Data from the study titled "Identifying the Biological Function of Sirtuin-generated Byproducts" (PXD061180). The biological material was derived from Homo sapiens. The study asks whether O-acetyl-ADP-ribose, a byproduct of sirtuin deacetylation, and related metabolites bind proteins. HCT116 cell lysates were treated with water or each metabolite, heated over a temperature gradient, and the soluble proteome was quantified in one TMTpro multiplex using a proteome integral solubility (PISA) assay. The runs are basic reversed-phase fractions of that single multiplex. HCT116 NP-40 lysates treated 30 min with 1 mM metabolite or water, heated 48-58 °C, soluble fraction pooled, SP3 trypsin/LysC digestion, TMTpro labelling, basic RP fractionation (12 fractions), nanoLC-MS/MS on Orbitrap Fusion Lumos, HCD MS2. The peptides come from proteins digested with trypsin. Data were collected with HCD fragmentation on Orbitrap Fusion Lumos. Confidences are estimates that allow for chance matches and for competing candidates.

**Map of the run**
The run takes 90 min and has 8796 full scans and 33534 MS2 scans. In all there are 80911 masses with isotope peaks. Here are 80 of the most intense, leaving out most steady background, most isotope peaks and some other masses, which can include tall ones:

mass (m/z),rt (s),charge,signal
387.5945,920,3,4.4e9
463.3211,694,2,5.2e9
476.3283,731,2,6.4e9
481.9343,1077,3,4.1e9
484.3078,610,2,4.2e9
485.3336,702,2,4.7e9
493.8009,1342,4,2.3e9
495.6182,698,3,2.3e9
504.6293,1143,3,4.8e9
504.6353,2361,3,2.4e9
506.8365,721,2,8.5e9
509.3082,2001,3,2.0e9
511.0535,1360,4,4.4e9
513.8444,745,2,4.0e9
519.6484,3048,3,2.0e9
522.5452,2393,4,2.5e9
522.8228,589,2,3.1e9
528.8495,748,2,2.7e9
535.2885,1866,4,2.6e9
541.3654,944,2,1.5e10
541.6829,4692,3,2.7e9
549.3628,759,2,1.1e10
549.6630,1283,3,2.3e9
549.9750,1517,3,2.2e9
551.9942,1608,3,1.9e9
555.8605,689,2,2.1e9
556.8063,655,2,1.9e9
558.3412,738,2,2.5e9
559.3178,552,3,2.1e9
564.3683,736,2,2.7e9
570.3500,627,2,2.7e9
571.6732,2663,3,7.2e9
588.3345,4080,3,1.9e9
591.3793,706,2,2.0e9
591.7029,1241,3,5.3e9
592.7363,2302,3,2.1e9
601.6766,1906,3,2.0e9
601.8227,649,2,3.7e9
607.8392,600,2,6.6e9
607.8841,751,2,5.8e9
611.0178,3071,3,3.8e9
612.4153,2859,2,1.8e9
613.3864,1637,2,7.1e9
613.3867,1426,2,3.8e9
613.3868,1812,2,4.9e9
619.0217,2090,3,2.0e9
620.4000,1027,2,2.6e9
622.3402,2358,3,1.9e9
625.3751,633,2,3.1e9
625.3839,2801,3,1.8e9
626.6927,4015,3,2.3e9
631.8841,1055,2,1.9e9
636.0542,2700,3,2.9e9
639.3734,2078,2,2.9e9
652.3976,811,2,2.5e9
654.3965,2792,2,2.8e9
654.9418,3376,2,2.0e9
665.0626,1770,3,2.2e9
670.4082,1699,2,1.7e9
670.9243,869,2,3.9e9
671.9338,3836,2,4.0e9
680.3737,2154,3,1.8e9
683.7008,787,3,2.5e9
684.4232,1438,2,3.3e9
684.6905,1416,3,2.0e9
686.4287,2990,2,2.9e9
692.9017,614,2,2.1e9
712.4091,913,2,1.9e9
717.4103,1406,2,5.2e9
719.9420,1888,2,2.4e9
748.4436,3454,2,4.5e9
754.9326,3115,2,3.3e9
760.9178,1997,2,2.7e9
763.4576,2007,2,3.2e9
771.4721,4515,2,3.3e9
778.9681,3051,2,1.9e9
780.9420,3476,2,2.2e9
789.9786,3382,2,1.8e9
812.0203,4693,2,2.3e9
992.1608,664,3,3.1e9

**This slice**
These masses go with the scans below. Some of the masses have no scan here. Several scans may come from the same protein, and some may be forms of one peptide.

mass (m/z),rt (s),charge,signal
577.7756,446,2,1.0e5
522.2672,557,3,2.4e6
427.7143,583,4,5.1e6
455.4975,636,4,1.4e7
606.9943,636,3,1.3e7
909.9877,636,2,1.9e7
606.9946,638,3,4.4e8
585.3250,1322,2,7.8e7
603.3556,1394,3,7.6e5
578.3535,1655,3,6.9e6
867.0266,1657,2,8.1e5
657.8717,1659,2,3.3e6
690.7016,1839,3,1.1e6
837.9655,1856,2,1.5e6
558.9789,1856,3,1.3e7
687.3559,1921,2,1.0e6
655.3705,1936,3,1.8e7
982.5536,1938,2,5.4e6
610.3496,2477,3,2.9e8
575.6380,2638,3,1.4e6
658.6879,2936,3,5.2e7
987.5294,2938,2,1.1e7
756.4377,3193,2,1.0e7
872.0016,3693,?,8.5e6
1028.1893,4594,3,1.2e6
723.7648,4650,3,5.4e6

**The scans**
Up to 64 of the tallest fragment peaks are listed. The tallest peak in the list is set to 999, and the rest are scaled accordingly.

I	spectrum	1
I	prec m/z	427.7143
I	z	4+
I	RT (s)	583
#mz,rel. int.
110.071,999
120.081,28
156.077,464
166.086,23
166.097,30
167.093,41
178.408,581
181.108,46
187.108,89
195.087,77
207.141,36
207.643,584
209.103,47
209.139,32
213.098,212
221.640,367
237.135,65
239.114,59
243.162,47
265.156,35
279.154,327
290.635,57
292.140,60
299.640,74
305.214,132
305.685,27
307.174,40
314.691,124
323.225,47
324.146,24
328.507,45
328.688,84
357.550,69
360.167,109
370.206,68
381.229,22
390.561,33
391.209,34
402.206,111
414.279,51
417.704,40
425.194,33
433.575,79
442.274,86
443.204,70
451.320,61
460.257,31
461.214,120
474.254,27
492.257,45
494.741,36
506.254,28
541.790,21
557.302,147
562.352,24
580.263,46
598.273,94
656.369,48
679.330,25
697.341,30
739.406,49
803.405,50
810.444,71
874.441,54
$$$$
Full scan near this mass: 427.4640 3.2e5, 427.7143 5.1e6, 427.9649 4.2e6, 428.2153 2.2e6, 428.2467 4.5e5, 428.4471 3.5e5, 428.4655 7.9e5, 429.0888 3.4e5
Top hit: [TMTpro]-HDVM[Oxidation]AHVHTFGH [almost certain, 99%]
Peak assignments: 110.071 (Imm-H); 120.081 (Imm-F); 156.077 (y1); 181.108 (int AH-CO); 195.087 (y2-H2O); 209.103 (int AH); 209.139 (int HV-CO); 213.098 (y2); 221.640 (b1++); 237.135 (int HV); 239.114 (int HT); 279.154 (b2++); 290.635 (y5-H2O++); 299.640 (y5++); 305.214 (cleaved tag); 328.688 (b3++); 360.167 (y3); 402.206 (b4++); 414.279 (a1); 417.704 (y7++); 442.274 (b1); 443.204 (y4-H2O); 461.214 (y4); 506.254 (b6++); 557.302 (b2); 580.263 (y5-H2O); 598.273 (y5); 656.369 (b3); 679.330 (y6-H2O); 697.341 (y6); 739.406 (b4-CH4SO); 803.405 (b4); 810.444 (b5-CH4SO); 874.441 (b5)

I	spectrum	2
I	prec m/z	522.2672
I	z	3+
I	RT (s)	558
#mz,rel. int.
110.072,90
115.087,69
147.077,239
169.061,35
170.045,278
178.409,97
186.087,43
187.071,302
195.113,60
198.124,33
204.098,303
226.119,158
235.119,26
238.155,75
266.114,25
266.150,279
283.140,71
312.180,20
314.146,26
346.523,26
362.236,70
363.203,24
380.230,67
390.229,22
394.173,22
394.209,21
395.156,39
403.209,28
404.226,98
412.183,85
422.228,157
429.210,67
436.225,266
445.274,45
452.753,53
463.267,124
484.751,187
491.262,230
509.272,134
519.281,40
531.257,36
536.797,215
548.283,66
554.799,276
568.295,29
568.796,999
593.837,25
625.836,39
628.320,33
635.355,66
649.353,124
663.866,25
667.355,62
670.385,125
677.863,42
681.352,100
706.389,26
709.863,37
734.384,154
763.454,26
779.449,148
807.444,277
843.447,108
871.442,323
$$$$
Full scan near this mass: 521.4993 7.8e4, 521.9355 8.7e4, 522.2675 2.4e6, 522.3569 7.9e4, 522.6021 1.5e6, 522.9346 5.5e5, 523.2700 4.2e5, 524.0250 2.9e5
Top hit: [TMTpro]-GM[Oxidation]PQHPPAPQGQ [almost certain, 99%]
Peak assignments: 110.072 (Imm-H); 147.077 (y1); 186.087 (y2-H2O); 187.071 (y2-NH3); 195.113 (int PP); 198.124 (int PQ-CO); 204.098 (y2); 226.119 (int PQ); 235.119 (int HP); 266.150 (int PPA); 283.140 (int PQG); 314.146 (y3-H2O); 362.236 (b1); 363.203 (int PPAP); 394.209 (int PAPQ); 403.209 (int HPPA); 412.183 (y4-NH3); 429.210 (y4); 436.225 (b5++); 445.274 (b2-CH4SO); 484.751 (b6++); 491.262 (b2-H2O); 509.272 (b2); 548.283 (int PPAPQG); 568.796 (b8++); 628.320 (int PQHPPA); 670.385 (b4-CH4SO); 681.352 (b10++); 706.389 (a4); 709.863 (b11++); 734.384 (b4); 807.444 (b5-CH4SO); 843.447 (a5); 871.442 (b5)

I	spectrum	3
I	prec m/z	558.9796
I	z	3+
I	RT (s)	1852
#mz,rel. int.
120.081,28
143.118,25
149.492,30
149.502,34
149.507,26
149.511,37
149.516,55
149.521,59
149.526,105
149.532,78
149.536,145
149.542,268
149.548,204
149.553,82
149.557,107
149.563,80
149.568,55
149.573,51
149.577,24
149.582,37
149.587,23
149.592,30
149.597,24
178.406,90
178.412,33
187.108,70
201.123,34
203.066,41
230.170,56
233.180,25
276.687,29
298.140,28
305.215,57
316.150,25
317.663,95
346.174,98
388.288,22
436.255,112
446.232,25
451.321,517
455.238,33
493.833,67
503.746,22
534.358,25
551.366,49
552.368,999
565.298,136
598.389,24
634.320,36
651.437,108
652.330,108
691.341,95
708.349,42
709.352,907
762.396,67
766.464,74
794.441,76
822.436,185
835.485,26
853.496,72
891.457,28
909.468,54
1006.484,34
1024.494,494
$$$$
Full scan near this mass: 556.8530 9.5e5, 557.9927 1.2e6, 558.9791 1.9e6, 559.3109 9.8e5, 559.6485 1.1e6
Top hit: [TMTpro]-MESGLSDVTK[TMTpro] [almost certain, 99%]
Peak assignments: 201.123 (int LS); 203.066 (int SD); 276.687 (y2++); 298.140 (int LSD-H2O); 305.215 (cleaved tag); 316.150 (int LSD); 436.255 (b1); 451.321 (y1); 534.358 (y2-H2O); 552.368 (y2); 565.298 (b2); 634.320 (b3-H2O); 651.437 (y3); 652.330 (b3); 691.341 (b4-H2O); 709.352 (b4); 766.464 (y4); 794.441 (a5); 822.436 (b5); 835.485 (y5-H2O); 853.496 (y5); 891.457 (b6-H2O); 909.468 (b6); 1006.484 (b7-H2O); 1024.494 (b7)

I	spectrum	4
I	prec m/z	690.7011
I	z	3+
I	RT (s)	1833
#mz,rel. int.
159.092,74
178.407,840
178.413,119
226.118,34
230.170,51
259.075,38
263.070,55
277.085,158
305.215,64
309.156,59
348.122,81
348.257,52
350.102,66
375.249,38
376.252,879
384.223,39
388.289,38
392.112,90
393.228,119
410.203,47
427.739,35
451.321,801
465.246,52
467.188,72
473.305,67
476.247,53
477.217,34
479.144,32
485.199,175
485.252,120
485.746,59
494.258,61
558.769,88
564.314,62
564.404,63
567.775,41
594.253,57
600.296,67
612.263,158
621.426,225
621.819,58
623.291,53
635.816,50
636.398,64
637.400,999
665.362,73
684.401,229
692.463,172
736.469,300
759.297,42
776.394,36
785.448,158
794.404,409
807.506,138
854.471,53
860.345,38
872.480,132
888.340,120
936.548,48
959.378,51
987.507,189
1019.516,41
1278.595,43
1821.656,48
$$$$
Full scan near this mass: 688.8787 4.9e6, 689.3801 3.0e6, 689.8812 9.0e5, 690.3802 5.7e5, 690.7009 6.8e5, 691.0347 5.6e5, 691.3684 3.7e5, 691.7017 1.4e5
Top hit: [TMTpro]-APPNTSDM[Oxidation]EAVWK[TMTpro] [almost certain, 99%]
Peak assignments: 159.092 (Imm-W); 259.075 (int M[Oxidation]E-H2O); 263.070 (int DM[Oxidation]); 277.085 (int M[Oxidation]E); 305.215 (cleaved tag); 309.156 (int PPN); 348.122 (int M[Oxidation]EA); 348.257 (a1); 350.102 (int SDM[Oxidation]); 376.252 (b1); 392.112 (int DM[Oxidation]E); 410.203 (int PPNT); 451.321 (y1); 473.305 (b2); 479.144 (int SDM[Oxidation]E); 612.263 (int PPNTSD); 637.400 (y2); 684.401 (b4); 736.469 (y3); 785.448 (b5); 807.506 (y4); 854.471 (b6-H2O); 872.480 (b6); 936.548 (y5); 987.507 (b7)

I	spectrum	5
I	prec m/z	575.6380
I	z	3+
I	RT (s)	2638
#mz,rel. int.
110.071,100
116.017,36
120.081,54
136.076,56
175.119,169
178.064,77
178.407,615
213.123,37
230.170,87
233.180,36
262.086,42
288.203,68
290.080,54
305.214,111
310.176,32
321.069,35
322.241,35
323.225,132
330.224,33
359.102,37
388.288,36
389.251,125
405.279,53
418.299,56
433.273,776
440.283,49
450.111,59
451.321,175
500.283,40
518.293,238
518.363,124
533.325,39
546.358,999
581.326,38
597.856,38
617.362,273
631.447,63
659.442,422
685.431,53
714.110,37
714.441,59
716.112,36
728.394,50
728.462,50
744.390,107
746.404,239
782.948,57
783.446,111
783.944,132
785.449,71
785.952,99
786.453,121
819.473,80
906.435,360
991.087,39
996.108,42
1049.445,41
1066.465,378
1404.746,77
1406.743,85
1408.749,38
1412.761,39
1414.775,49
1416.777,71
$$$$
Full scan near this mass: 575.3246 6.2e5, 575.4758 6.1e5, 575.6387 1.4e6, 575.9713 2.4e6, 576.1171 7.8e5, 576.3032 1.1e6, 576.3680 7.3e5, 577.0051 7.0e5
Top hit: [TMTpro]-QLLC[Carbamidomethyl]C[Carbamidomethyl]EVETIR [almost certain, 99%]
Peak assignments: 175.119 (y1); 262.086 (int C[Carbamidomethyl]E-CO); 288.203 (y2); 290.080 (int C[Carbamidomethyl]E); 305.214 (cleaved tag); 321.069 (int C[Carbamidomethyl]C[Carbamidomethyl]); 389.251 (y3); 405.279 (a1); 433.273 (b1); 450.111 (int C[Carbamidomethyl]C[Carbamidomethyl]E); 500.283 (y4-H2O); 518.293 (y4); 518.363 (a2); 546.358 (b2); 617.362 (y5); 631.447 (a3); 659.442 (b3); 728.394 (y6-H2O); 746.404 (y6); 819.473 (b4); 906.435 (y7); 1049.445 (y8-NH3); 1066.465 (y8)

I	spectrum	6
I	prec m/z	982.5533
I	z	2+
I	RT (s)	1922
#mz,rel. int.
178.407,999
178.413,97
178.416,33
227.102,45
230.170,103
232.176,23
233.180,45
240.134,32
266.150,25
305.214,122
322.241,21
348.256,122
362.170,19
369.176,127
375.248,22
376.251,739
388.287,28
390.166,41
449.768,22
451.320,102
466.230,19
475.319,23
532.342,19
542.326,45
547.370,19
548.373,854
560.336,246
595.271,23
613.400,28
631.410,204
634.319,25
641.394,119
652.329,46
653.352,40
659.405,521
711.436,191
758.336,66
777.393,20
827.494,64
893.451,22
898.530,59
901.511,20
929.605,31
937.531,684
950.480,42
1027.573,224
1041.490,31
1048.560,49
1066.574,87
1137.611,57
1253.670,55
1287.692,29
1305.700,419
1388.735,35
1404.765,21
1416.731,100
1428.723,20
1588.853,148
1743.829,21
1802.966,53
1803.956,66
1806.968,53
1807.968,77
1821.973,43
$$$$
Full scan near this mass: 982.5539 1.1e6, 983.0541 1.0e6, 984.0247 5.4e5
Top hit: [TMTpro]-APSVPAAEPEYPK[TMTpro] [almost certain, 99%]
Peak assignments: 227.102 (int EP); 240.134 (int PAA); 305.214 (cleaved tag); 348.256 (a1); 369.176 (int PAAE); 376.251 (b1); 390.166 (int PEY); 451.320 (y1); 466.230 (int PAAEP); 532.342 (a3); 542.326 (b3-H2O); 548.373 (y2); 560.336 (b3); 595.271 (int PAAEPE); 631.410 (a4); 641.394 (b4-H2O); 653.352 (y9++); 659.405 (b4); 711.436 (y3); 827.494 (b6); 898.530 (b7); 937.531 (y5); 1027.573 (b8); 1048.560 (y6-H2O); 1066.574 (y6); 1137.611 (y7); 1253.670 (b10); 1287.692 (y9-H2O); 1305.700 (y9); 1388.735 (a11); 1404.765 (y10); 1416.731 (b11); 1588.853 (y12)

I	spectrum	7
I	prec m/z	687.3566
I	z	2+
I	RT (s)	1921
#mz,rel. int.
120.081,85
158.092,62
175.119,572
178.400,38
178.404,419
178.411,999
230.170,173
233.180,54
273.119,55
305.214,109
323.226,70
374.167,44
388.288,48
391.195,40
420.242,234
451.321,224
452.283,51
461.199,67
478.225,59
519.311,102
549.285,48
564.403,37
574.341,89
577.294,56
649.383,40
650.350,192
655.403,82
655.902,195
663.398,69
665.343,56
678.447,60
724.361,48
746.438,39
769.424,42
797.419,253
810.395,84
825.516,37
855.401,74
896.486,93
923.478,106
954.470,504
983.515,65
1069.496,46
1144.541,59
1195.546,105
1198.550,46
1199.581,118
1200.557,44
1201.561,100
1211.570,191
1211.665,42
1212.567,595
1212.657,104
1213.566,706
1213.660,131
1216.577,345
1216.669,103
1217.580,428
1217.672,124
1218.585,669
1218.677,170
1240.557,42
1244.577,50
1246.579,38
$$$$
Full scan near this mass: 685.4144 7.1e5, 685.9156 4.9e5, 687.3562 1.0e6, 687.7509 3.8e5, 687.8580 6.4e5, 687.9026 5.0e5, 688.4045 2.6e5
Top hit: [TMTpro]-DVMFVSTDR [almost certain, 99%]
Peak assignments: 120.081 (Imm-F); 158.092 (y1-NH3); 175.119 (y1); 273.119 (y2-NH3); 305.214 (cleaved tag); 374.167 (y3-NH3); 391.195 (y3); 420.242 (b1); 461.199 (y4-NH3); 478.225 (y4); 519.311 (b2); 577.294 (y5); 650.350 (b3); 724.361 (y6); 769.424 (a4); 797.419 (b4); 855.401 (y7); 896.486 (b5); 954.470 (y8); 983.515 (b6)

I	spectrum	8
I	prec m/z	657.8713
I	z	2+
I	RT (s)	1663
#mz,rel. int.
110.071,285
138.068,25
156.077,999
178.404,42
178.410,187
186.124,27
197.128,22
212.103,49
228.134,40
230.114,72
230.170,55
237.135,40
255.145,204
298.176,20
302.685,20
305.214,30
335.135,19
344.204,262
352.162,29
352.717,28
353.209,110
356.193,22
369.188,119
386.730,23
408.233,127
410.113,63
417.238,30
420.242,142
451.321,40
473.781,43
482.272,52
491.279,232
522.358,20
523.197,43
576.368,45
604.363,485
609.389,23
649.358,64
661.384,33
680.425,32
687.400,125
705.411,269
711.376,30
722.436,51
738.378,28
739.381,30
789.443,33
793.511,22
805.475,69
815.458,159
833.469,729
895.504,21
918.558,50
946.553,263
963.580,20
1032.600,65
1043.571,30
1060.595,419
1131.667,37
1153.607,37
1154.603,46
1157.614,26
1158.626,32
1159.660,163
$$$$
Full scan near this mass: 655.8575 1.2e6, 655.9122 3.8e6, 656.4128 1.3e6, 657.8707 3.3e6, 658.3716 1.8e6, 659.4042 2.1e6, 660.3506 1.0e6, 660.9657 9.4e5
Top hit: [TMTpro]-DALTQINVH [almost certain, 99%]
Peak assignments: 110.071 (Imm-H); 138.068 (y1-H2O); 156.077 (y1); 212.103 (int TQ-H2O); 228.134 (int IN); 230.114 (int TQ); 237.135 (y2-H2O); 255.145 (y2); 305.214 (cleaved tag); 352.162 (y3-NH3); 356.193 (y6++); 369.188 (y3); 420.242 (b1); 482.272 (y4); 491.279 (b2); 576.368 (a3); 604.363 (b3); 649.358 (parent-NH3++); 687.400 (b4-H2O); 705.411 (b4); 711.376 (y6); 805.475 (a5); 815.458 (b5-H2O); 833.469 (b5); 895.504 (y8); 918.558 (a6); 946.553 (b6); 1032.600 (a7); 1043.571 (b7-NH3); 1060.595 (b7); 1131.667 (a8); 1159.660 (b8)

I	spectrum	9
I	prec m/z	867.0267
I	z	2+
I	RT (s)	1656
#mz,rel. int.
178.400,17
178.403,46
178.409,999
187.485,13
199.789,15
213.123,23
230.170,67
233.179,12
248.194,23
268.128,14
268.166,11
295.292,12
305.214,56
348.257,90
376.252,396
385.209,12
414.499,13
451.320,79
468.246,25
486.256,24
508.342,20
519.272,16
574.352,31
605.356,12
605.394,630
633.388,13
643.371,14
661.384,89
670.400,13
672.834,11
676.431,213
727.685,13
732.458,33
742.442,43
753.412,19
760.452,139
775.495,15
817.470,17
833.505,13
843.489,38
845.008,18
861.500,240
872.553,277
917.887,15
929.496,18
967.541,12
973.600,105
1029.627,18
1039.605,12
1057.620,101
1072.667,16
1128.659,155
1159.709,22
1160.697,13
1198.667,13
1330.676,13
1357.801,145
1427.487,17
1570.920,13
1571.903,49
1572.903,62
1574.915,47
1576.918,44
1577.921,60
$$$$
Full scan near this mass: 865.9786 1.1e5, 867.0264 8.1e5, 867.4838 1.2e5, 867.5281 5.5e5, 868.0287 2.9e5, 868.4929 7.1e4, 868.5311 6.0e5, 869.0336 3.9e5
Top hit: [TMTpro]-APTSVTPVAPGK[TMTpro] [almost certain, 99%]
Peak assignments: 268.166 (int PVA); 305.214 (cleaved tag); 348.257 (a1); 376.252 (b1); 385.209 (int PTSV); 451.320 (y1); 486.256 (int PTSVT); 508.342 (y2); 574.352 (b3); 605.394 (y3); 633.388 (a4); 643.371 (b4-H2O); 661.384 (b4); 670.400 (y11-H2O++); 676.431 (y4); 732.458 (a5); 742.442 (b5-H2O); 760.452 (b5); 775.495 (y5); 833.505 (a6); 843.489 (b6-H2O); 861.500 (b6); 872.553 (y6); 973.600 (y7); 1029.627 (a8); 1039.605 (b8-H2O); 1057.620 (b8); 1072.667 (y8); 1128.659 (b9); 1159.709 (y9); 1357.801 (y11)

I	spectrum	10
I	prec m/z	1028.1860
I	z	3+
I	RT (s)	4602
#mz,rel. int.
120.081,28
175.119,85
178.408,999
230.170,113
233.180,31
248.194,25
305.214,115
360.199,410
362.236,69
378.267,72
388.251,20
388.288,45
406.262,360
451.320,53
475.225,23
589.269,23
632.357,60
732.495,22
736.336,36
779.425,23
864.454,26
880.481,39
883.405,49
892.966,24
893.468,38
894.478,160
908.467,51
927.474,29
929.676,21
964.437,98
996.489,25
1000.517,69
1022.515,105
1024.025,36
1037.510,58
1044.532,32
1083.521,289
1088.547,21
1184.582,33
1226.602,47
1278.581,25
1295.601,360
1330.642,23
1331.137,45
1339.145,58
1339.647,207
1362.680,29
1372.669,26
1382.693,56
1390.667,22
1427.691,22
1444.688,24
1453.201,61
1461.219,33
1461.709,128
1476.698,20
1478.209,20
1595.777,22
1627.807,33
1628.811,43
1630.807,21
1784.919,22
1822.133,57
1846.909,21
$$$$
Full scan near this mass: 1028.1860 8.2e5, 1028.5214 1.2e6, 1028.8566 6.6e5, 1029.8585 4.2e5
Top hit: [TMTpro]-TPEFEEFNGK[TMTpro]PDSLFFNDGQR [almost certain, 99%]
Peak assignments: 120.081 (Imm-F); 175.119 (y1); 305.214 (cleaved tag); 360.199 (y3); 378.267 (a1); 406.262 (b1); 475.225 (y4); 589.269 (y5); 632.357 (b3); 736.336 (y6); 779.425 (b4); 864.454 (y12++); 883.405 (y7); 892.966 (y13++); 893.468 (y13++ iso1); 894.478 (b10++); 908.467 (b5); 996.489 (y8); 1000.517 (b12++); 1022.515 (parent-NH3+++); 1037.510 (b6); 1083.521 (y9); 1184.582 (b7); 1278.581 (y11-NH3); 1295.601 (y11); 1330.642 (y20-NH3++); 1331.137 (y20-NH3++ iso1); 1339.145 (y20++); 1784.919 (y13)

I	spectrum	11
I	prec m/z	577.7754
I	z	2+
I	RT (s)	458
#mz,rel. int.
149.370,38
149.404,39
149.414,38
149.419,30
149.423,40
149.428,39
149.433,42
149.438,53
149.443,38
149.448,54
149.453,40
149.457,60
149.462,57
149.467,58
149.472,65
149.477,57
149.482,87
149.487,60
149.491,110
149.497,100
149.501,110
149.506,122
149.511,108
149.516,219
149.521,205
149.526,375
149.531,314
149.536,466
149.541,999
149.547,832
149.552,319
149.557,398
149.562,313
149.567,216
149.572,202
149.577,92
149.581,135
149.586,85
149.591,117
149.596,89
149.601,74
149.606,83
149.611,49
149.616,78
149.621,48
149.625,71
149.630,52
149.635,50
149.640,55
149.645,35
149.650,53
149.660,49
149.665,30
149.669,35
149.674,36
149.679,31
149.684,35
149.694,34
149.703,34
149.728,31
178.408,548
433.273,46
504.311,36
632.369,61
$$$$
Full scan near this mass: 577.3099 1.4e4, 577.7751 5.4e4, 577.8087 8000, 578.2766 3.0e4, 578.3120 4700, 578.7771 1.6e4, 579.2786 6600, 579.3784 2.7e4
Top hit: unassigned

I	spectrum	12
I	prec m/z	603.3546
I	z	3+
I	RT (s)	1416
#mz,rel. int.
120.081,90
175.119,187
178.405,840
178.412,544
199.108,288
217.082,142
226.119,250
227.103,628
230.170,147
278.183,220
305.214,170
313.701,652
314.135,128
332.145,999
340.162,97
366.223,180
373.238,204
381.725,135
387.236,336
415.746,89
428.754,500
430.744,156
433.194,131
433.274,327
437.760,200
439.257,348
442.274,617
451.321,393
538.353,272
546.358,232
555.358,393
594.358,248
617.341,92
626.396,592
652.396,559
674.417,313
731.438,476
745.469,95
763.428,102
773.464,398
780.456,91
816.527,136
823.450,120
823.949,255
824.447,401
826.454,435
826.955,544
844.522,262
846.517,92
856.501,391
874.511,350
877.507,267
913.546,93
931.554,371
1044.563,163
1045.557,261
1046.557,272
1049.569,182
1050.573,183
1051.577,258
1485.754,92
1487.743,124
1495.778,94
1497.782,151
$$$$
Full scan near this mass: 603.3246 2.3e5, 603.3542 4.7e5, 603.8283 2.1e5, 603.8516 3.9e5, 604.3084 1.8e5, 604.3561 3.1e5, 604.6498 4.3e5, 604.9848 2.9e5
Top hit: [TMTpro]-QLQGLSPQNSK[TMTpro] [almost certain, 99%]
Peak assignments: 305.214 (cleaved tag); 340.162 (int PQN); 381.725 (y4-H2O++); 430.744 (y5-NH3++); 433.274 (b1); 439.257 (y5++); 451.321 (y1); 538.353 (y2); 546.358 (b2); 652.396 (y3); 674.417 (b3); 731.438 (b4); 763.428 (y4-NH3); 780.456 (y4); 816.527 (a5); 844.522 (b5); 877.507 (y5); 913.546 (b6-H2O); 931.554 (b6)

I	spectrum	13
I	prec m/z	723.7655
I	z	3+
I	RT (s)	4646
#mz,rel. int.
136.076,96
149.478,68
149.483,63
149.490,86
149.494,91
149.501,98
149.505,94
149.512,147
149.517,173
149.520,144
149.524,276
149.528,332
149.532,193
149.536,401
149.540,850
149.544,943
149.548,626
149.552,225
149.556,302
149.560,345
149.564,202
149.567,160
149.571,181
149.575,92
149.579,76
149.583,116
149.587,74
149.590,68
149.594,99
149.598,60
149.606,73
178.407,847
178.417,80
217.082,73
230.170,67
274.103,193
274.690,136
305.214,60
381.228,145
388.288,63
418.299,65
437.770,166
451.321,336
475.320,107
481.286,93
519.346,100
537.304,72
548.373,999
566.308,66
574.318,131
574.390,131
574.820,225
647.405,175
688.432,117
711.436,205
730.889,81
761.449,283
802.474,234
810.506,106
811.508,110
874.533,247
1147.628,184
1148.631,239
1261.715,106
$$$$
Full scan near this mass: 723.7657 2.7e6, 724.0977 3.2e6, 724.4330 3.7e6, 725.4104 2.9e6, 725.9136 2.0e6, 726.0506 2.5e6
Top hit: [TMTpro]-TLQNISEGLVVYPK[TMTpro] [almost certain, 98%]
Peak assignments: 136.076 (Imm-Y); 274.103 (int SEG); 274.690 (y2++); 305.214 (cleaved tag); 451.321 (y1); 519.346 (b2); 548.373 (y2); 647.405 (b3); 711.436 (y3); 761.449 (b4); 810.506 (y4); 811.508 (y4 iso1); 874.533 (b5); 1147.628 (b8); 1148.631 (b8 iso1)

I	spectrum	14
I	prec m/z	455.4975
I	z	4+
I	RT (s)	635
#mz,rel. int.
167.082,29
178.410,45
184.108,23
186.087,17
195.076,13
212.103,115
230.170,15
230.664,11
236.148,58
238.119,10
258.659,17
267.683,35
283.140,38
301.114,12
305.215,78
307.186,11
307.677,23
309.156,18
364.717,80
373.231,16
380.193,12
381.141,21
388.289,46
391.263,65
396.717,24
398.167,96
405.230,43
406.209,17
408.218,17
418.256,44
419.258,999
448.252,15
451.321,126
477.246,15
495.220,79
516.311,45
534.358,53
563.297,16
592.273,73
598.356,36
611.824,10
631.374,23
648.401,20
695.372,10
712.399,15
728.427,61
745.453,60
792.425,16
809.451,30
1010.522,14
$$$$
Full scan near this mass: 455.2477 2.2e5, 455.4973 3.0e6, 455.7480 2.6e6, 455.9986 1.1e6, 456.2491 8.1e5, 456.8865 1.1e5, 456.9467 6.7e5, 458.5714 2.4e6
Top hit: [TMTpro]-NPPPNADPNM[Oxidation]K[TMTpro] [almost certain, 99%]
Peak assignments: 184.108 (int PN-CO); 186.087 (int NA); 212.103 (int PN); 283.140 (int PNA); 301.114 (int NAD); 305.215 (cleaved tag); 309.156 (int PPN); 373.231 (y4-CH4SO++); 380.193 (int PPNA); 391.263 (a1); 396.717 (y4-NH3++); 398.167 (int PNAD); 405.230 (y4++); 406.209 (int PPPN); 419.258 (b1); 451.321 (y1); 477.246 (int PPPNA); 495.220 (int PPNAD); 516.311 (b2); 534.358 (y2-CH4SO); 592.273 (int PPPNAD); 598.356 (y2); 648.401 (y3-CH4SO); 695.372 (y3-NH3); 712.399 (y3); 745.453 (y4-CH4SO); 792.425 (y4-NH3); 809.451 (y4); 1010.522 (b7)

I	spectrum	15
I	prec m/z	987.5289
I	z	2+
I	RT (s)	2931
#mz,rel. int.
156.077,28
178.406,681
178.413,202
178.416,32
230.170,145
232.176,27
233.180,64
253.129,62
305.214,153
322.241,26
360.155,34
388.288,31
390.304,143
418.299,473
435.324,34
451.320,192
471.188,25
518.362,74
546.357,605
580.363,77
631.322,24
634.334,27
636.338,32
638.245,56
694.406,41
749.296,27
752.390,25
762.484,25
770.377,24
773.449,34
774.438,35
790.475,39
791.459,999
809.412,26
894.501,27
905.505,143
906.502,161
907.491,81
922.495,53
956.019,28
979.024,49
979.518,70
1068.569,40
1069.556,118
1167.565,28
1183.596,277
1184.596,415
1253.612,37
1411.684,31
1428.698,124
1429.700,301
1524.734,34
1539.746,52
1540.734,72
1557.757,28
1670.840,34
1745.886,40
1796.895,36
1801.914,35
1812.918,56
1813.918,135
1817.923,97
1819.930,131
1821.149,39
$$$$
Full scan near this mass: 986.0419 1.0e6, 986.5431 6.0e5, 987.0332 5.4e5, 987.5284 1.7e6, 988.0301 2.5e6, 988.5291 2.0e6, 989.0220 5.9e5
Top hit: [TMTpro]-LQPFDYDPNEK[TMTpro] [almost certain, 99%]
Peak assignments: 305.214 (cleaved tag); 360.155 (int PFD); 390.304 (a1); 418.299 (b1); 451.320 (y1); 518.362 (a2); 546.357 (b2); 580.363 (y2); 638.245 (int PFDYD); 694.406 (y3); 762.484 (a4); 773.449 (b4-NH3); 774.438 (y4-NH3); 790.475 (b4); 791.459 (y4); 905.505 (b5); 906.502 (b5 iso1); 1068.569 (b6); 1069.556 (y6); 1183.596 (b7); 1428.698 (y9)

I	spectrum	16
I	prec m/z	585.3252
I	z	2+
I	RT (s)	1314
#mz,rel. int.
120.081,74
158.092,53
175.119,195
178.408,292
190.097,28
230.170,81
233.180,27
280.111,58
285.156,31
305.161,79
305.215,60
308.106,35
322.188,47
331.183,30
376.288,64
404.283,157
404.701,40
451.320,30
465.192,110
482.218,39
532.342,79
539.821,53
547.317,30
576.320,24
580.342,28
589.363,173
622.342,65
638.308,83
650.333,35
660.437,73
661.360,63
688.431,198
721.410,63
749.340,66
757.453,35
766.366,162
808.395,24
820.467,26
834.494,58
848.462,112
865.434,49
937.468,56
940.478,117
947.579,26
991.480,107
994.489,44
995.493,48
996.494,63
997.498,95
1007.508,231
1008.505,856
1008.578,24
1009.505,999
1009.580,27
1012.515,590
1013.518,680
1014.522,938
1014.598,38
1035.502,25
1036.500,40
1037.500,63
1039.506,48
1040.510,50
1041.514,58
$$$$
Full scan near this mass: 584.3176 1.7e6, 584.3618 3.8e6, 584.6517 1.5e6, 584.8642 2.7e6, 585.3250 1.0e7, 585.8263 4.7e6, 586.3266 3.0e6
Top hit: [TMTpro]-VQGVC[Carbamidomethyl]FR [almost certain, 99%]
Peak assignments: 120.081 (Imm-F); 158.092 (y1-NH3); 175.119 (y1); 285.156 (int QGV); 305.161 (y2-NH3); 305.215 (cleaved tag); 322.188 (y2); 376.288 (a1); 404.283 (b1); 465.192 (y3-NH3); 482.218 (y3); 532.342 (b2); 576.320 (parent-H2O++); 589.363 (b3); 638.308 (y5); 660.437 (a4); 688.431 (b4); 749.340 (y6-NH3); 766.366 (y6); 820.467 (a5); 848.462 (b5)

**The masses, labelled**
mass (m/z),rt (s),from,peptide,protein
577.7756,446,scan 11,unknown,-
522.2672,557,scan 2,[TMTpro]-GM[Oxidation]PQHPPAPQGQ,FUBP1
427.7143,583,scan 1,[TMTpro]-HDVM[Oxidation]AHVHTFGH,ADSL
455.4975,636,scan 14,[TMTpro]-NPPPNADPNM[Oxidation]K[TMTpro],FUBP1
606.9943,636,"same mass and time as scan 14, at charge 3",[TMTpro]-NPPPNADPNM[Oxidation]K[TMTpro],FUBP1
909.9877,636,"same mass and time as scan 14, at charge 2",[TMTpro]-NPPPNADPNM[Oxidation]K[TMTpro],FUBP1
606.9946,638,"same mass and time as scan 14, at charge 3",[TMTpro]-NPPPNADPNM[Oxidation]K[TMTpro],FUBP1
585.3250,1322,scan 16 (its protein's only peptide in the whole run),[TMTpro]-VQGVC[Carbamidomethyl]FR,ACYP2 (rests on one peptide)
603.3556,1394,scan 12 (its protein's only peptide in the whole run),[TMTpro]-QLQGLSPQNSK[TMTpro],UBASH3B (rests on one peptide)
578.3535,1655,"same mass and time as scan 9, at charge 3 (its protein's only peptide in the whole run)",[TMTpro]-APTSVTPVAPGK[TMTpro],DCP1B (rests on one peptide)
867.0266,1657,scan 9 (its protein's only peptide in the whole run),[TMTpro]-APTSVTPVAPGK[TMTpro],DCP1B (rests on one peptide)
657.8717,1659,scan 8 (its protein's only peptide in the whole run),[TMTpro]-DALTQINVH,ATP2B4 (rests on one peptide)
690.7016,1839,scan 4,[TMTpro]-APPNTSDM[Oxidation]EAVWK[TMTpro],VAPA
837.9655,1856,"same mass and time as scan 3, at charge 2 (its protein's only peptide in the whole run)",[TMTpro]-MESGLSDVTK[TMTpro],THEM6 (rests on one peptide)
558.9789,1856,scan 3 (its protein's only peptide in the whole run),[TMTpro]-MESGLSDVTK[TMTpro],THEM6 (rests on one peptide)
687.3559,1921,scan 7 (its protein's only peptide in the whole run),[TMTpro]-DVMFVSTDR,SEMA4D (rests on one peptide)
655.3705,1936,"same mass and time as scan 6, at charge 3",[TMTpro]-APSVPAAEPEYPK[TMTpro],AK2
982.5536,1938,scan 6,[TMTpro]-APSVPAAEPEYPK[TMTpro],AK2
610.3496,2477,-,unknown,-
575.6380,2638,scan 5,[TMTpro]-QLLC[Carbamidomethyl]C[Carbamidomethyl]EVETIR,CCND1
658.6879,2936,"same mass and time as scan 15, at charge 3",[TMTpro]-LQPFDYDPNEK[TMTpro],VAPA (or a close relative)
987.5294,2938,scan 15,[TMTpro]-LQPFDYDPNEK[TMTpro],VAPA (or a close relative)
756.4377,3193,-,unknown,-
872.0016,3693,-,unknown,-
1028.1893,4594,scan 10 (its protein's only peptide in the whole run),[TMTpro]-TPEFEEFNGK[TMTpro]PDSLFFNDGQR,ANO6 (rests on one peptide)
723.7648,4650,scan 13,[TMTpro]-TLQNISEGLVVYPK[TMTpro],ADSL

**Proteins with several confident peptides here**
- Scans 1 and 13: 2 peptides of Adenylosuccinate lyase (ADSL, P30566). These scans cover residues 86-97 and 354-367 of its 484 residues.
- Scans 2 and 14: 2 peptides of Far upstream element-binding protein 1 (FUBP1, Q96AE4). These scans cover residues 415-425 and 633-644 of its 644 residues.
- Scans 4 and 15: 2 peptides of Vesicle-associated membrane protein-associated protein A (VAPA, Q9P0L0). These scans cover residues 80-90 and 102-114 of its 249 residues. 1 of the peptides could also come from a close relative.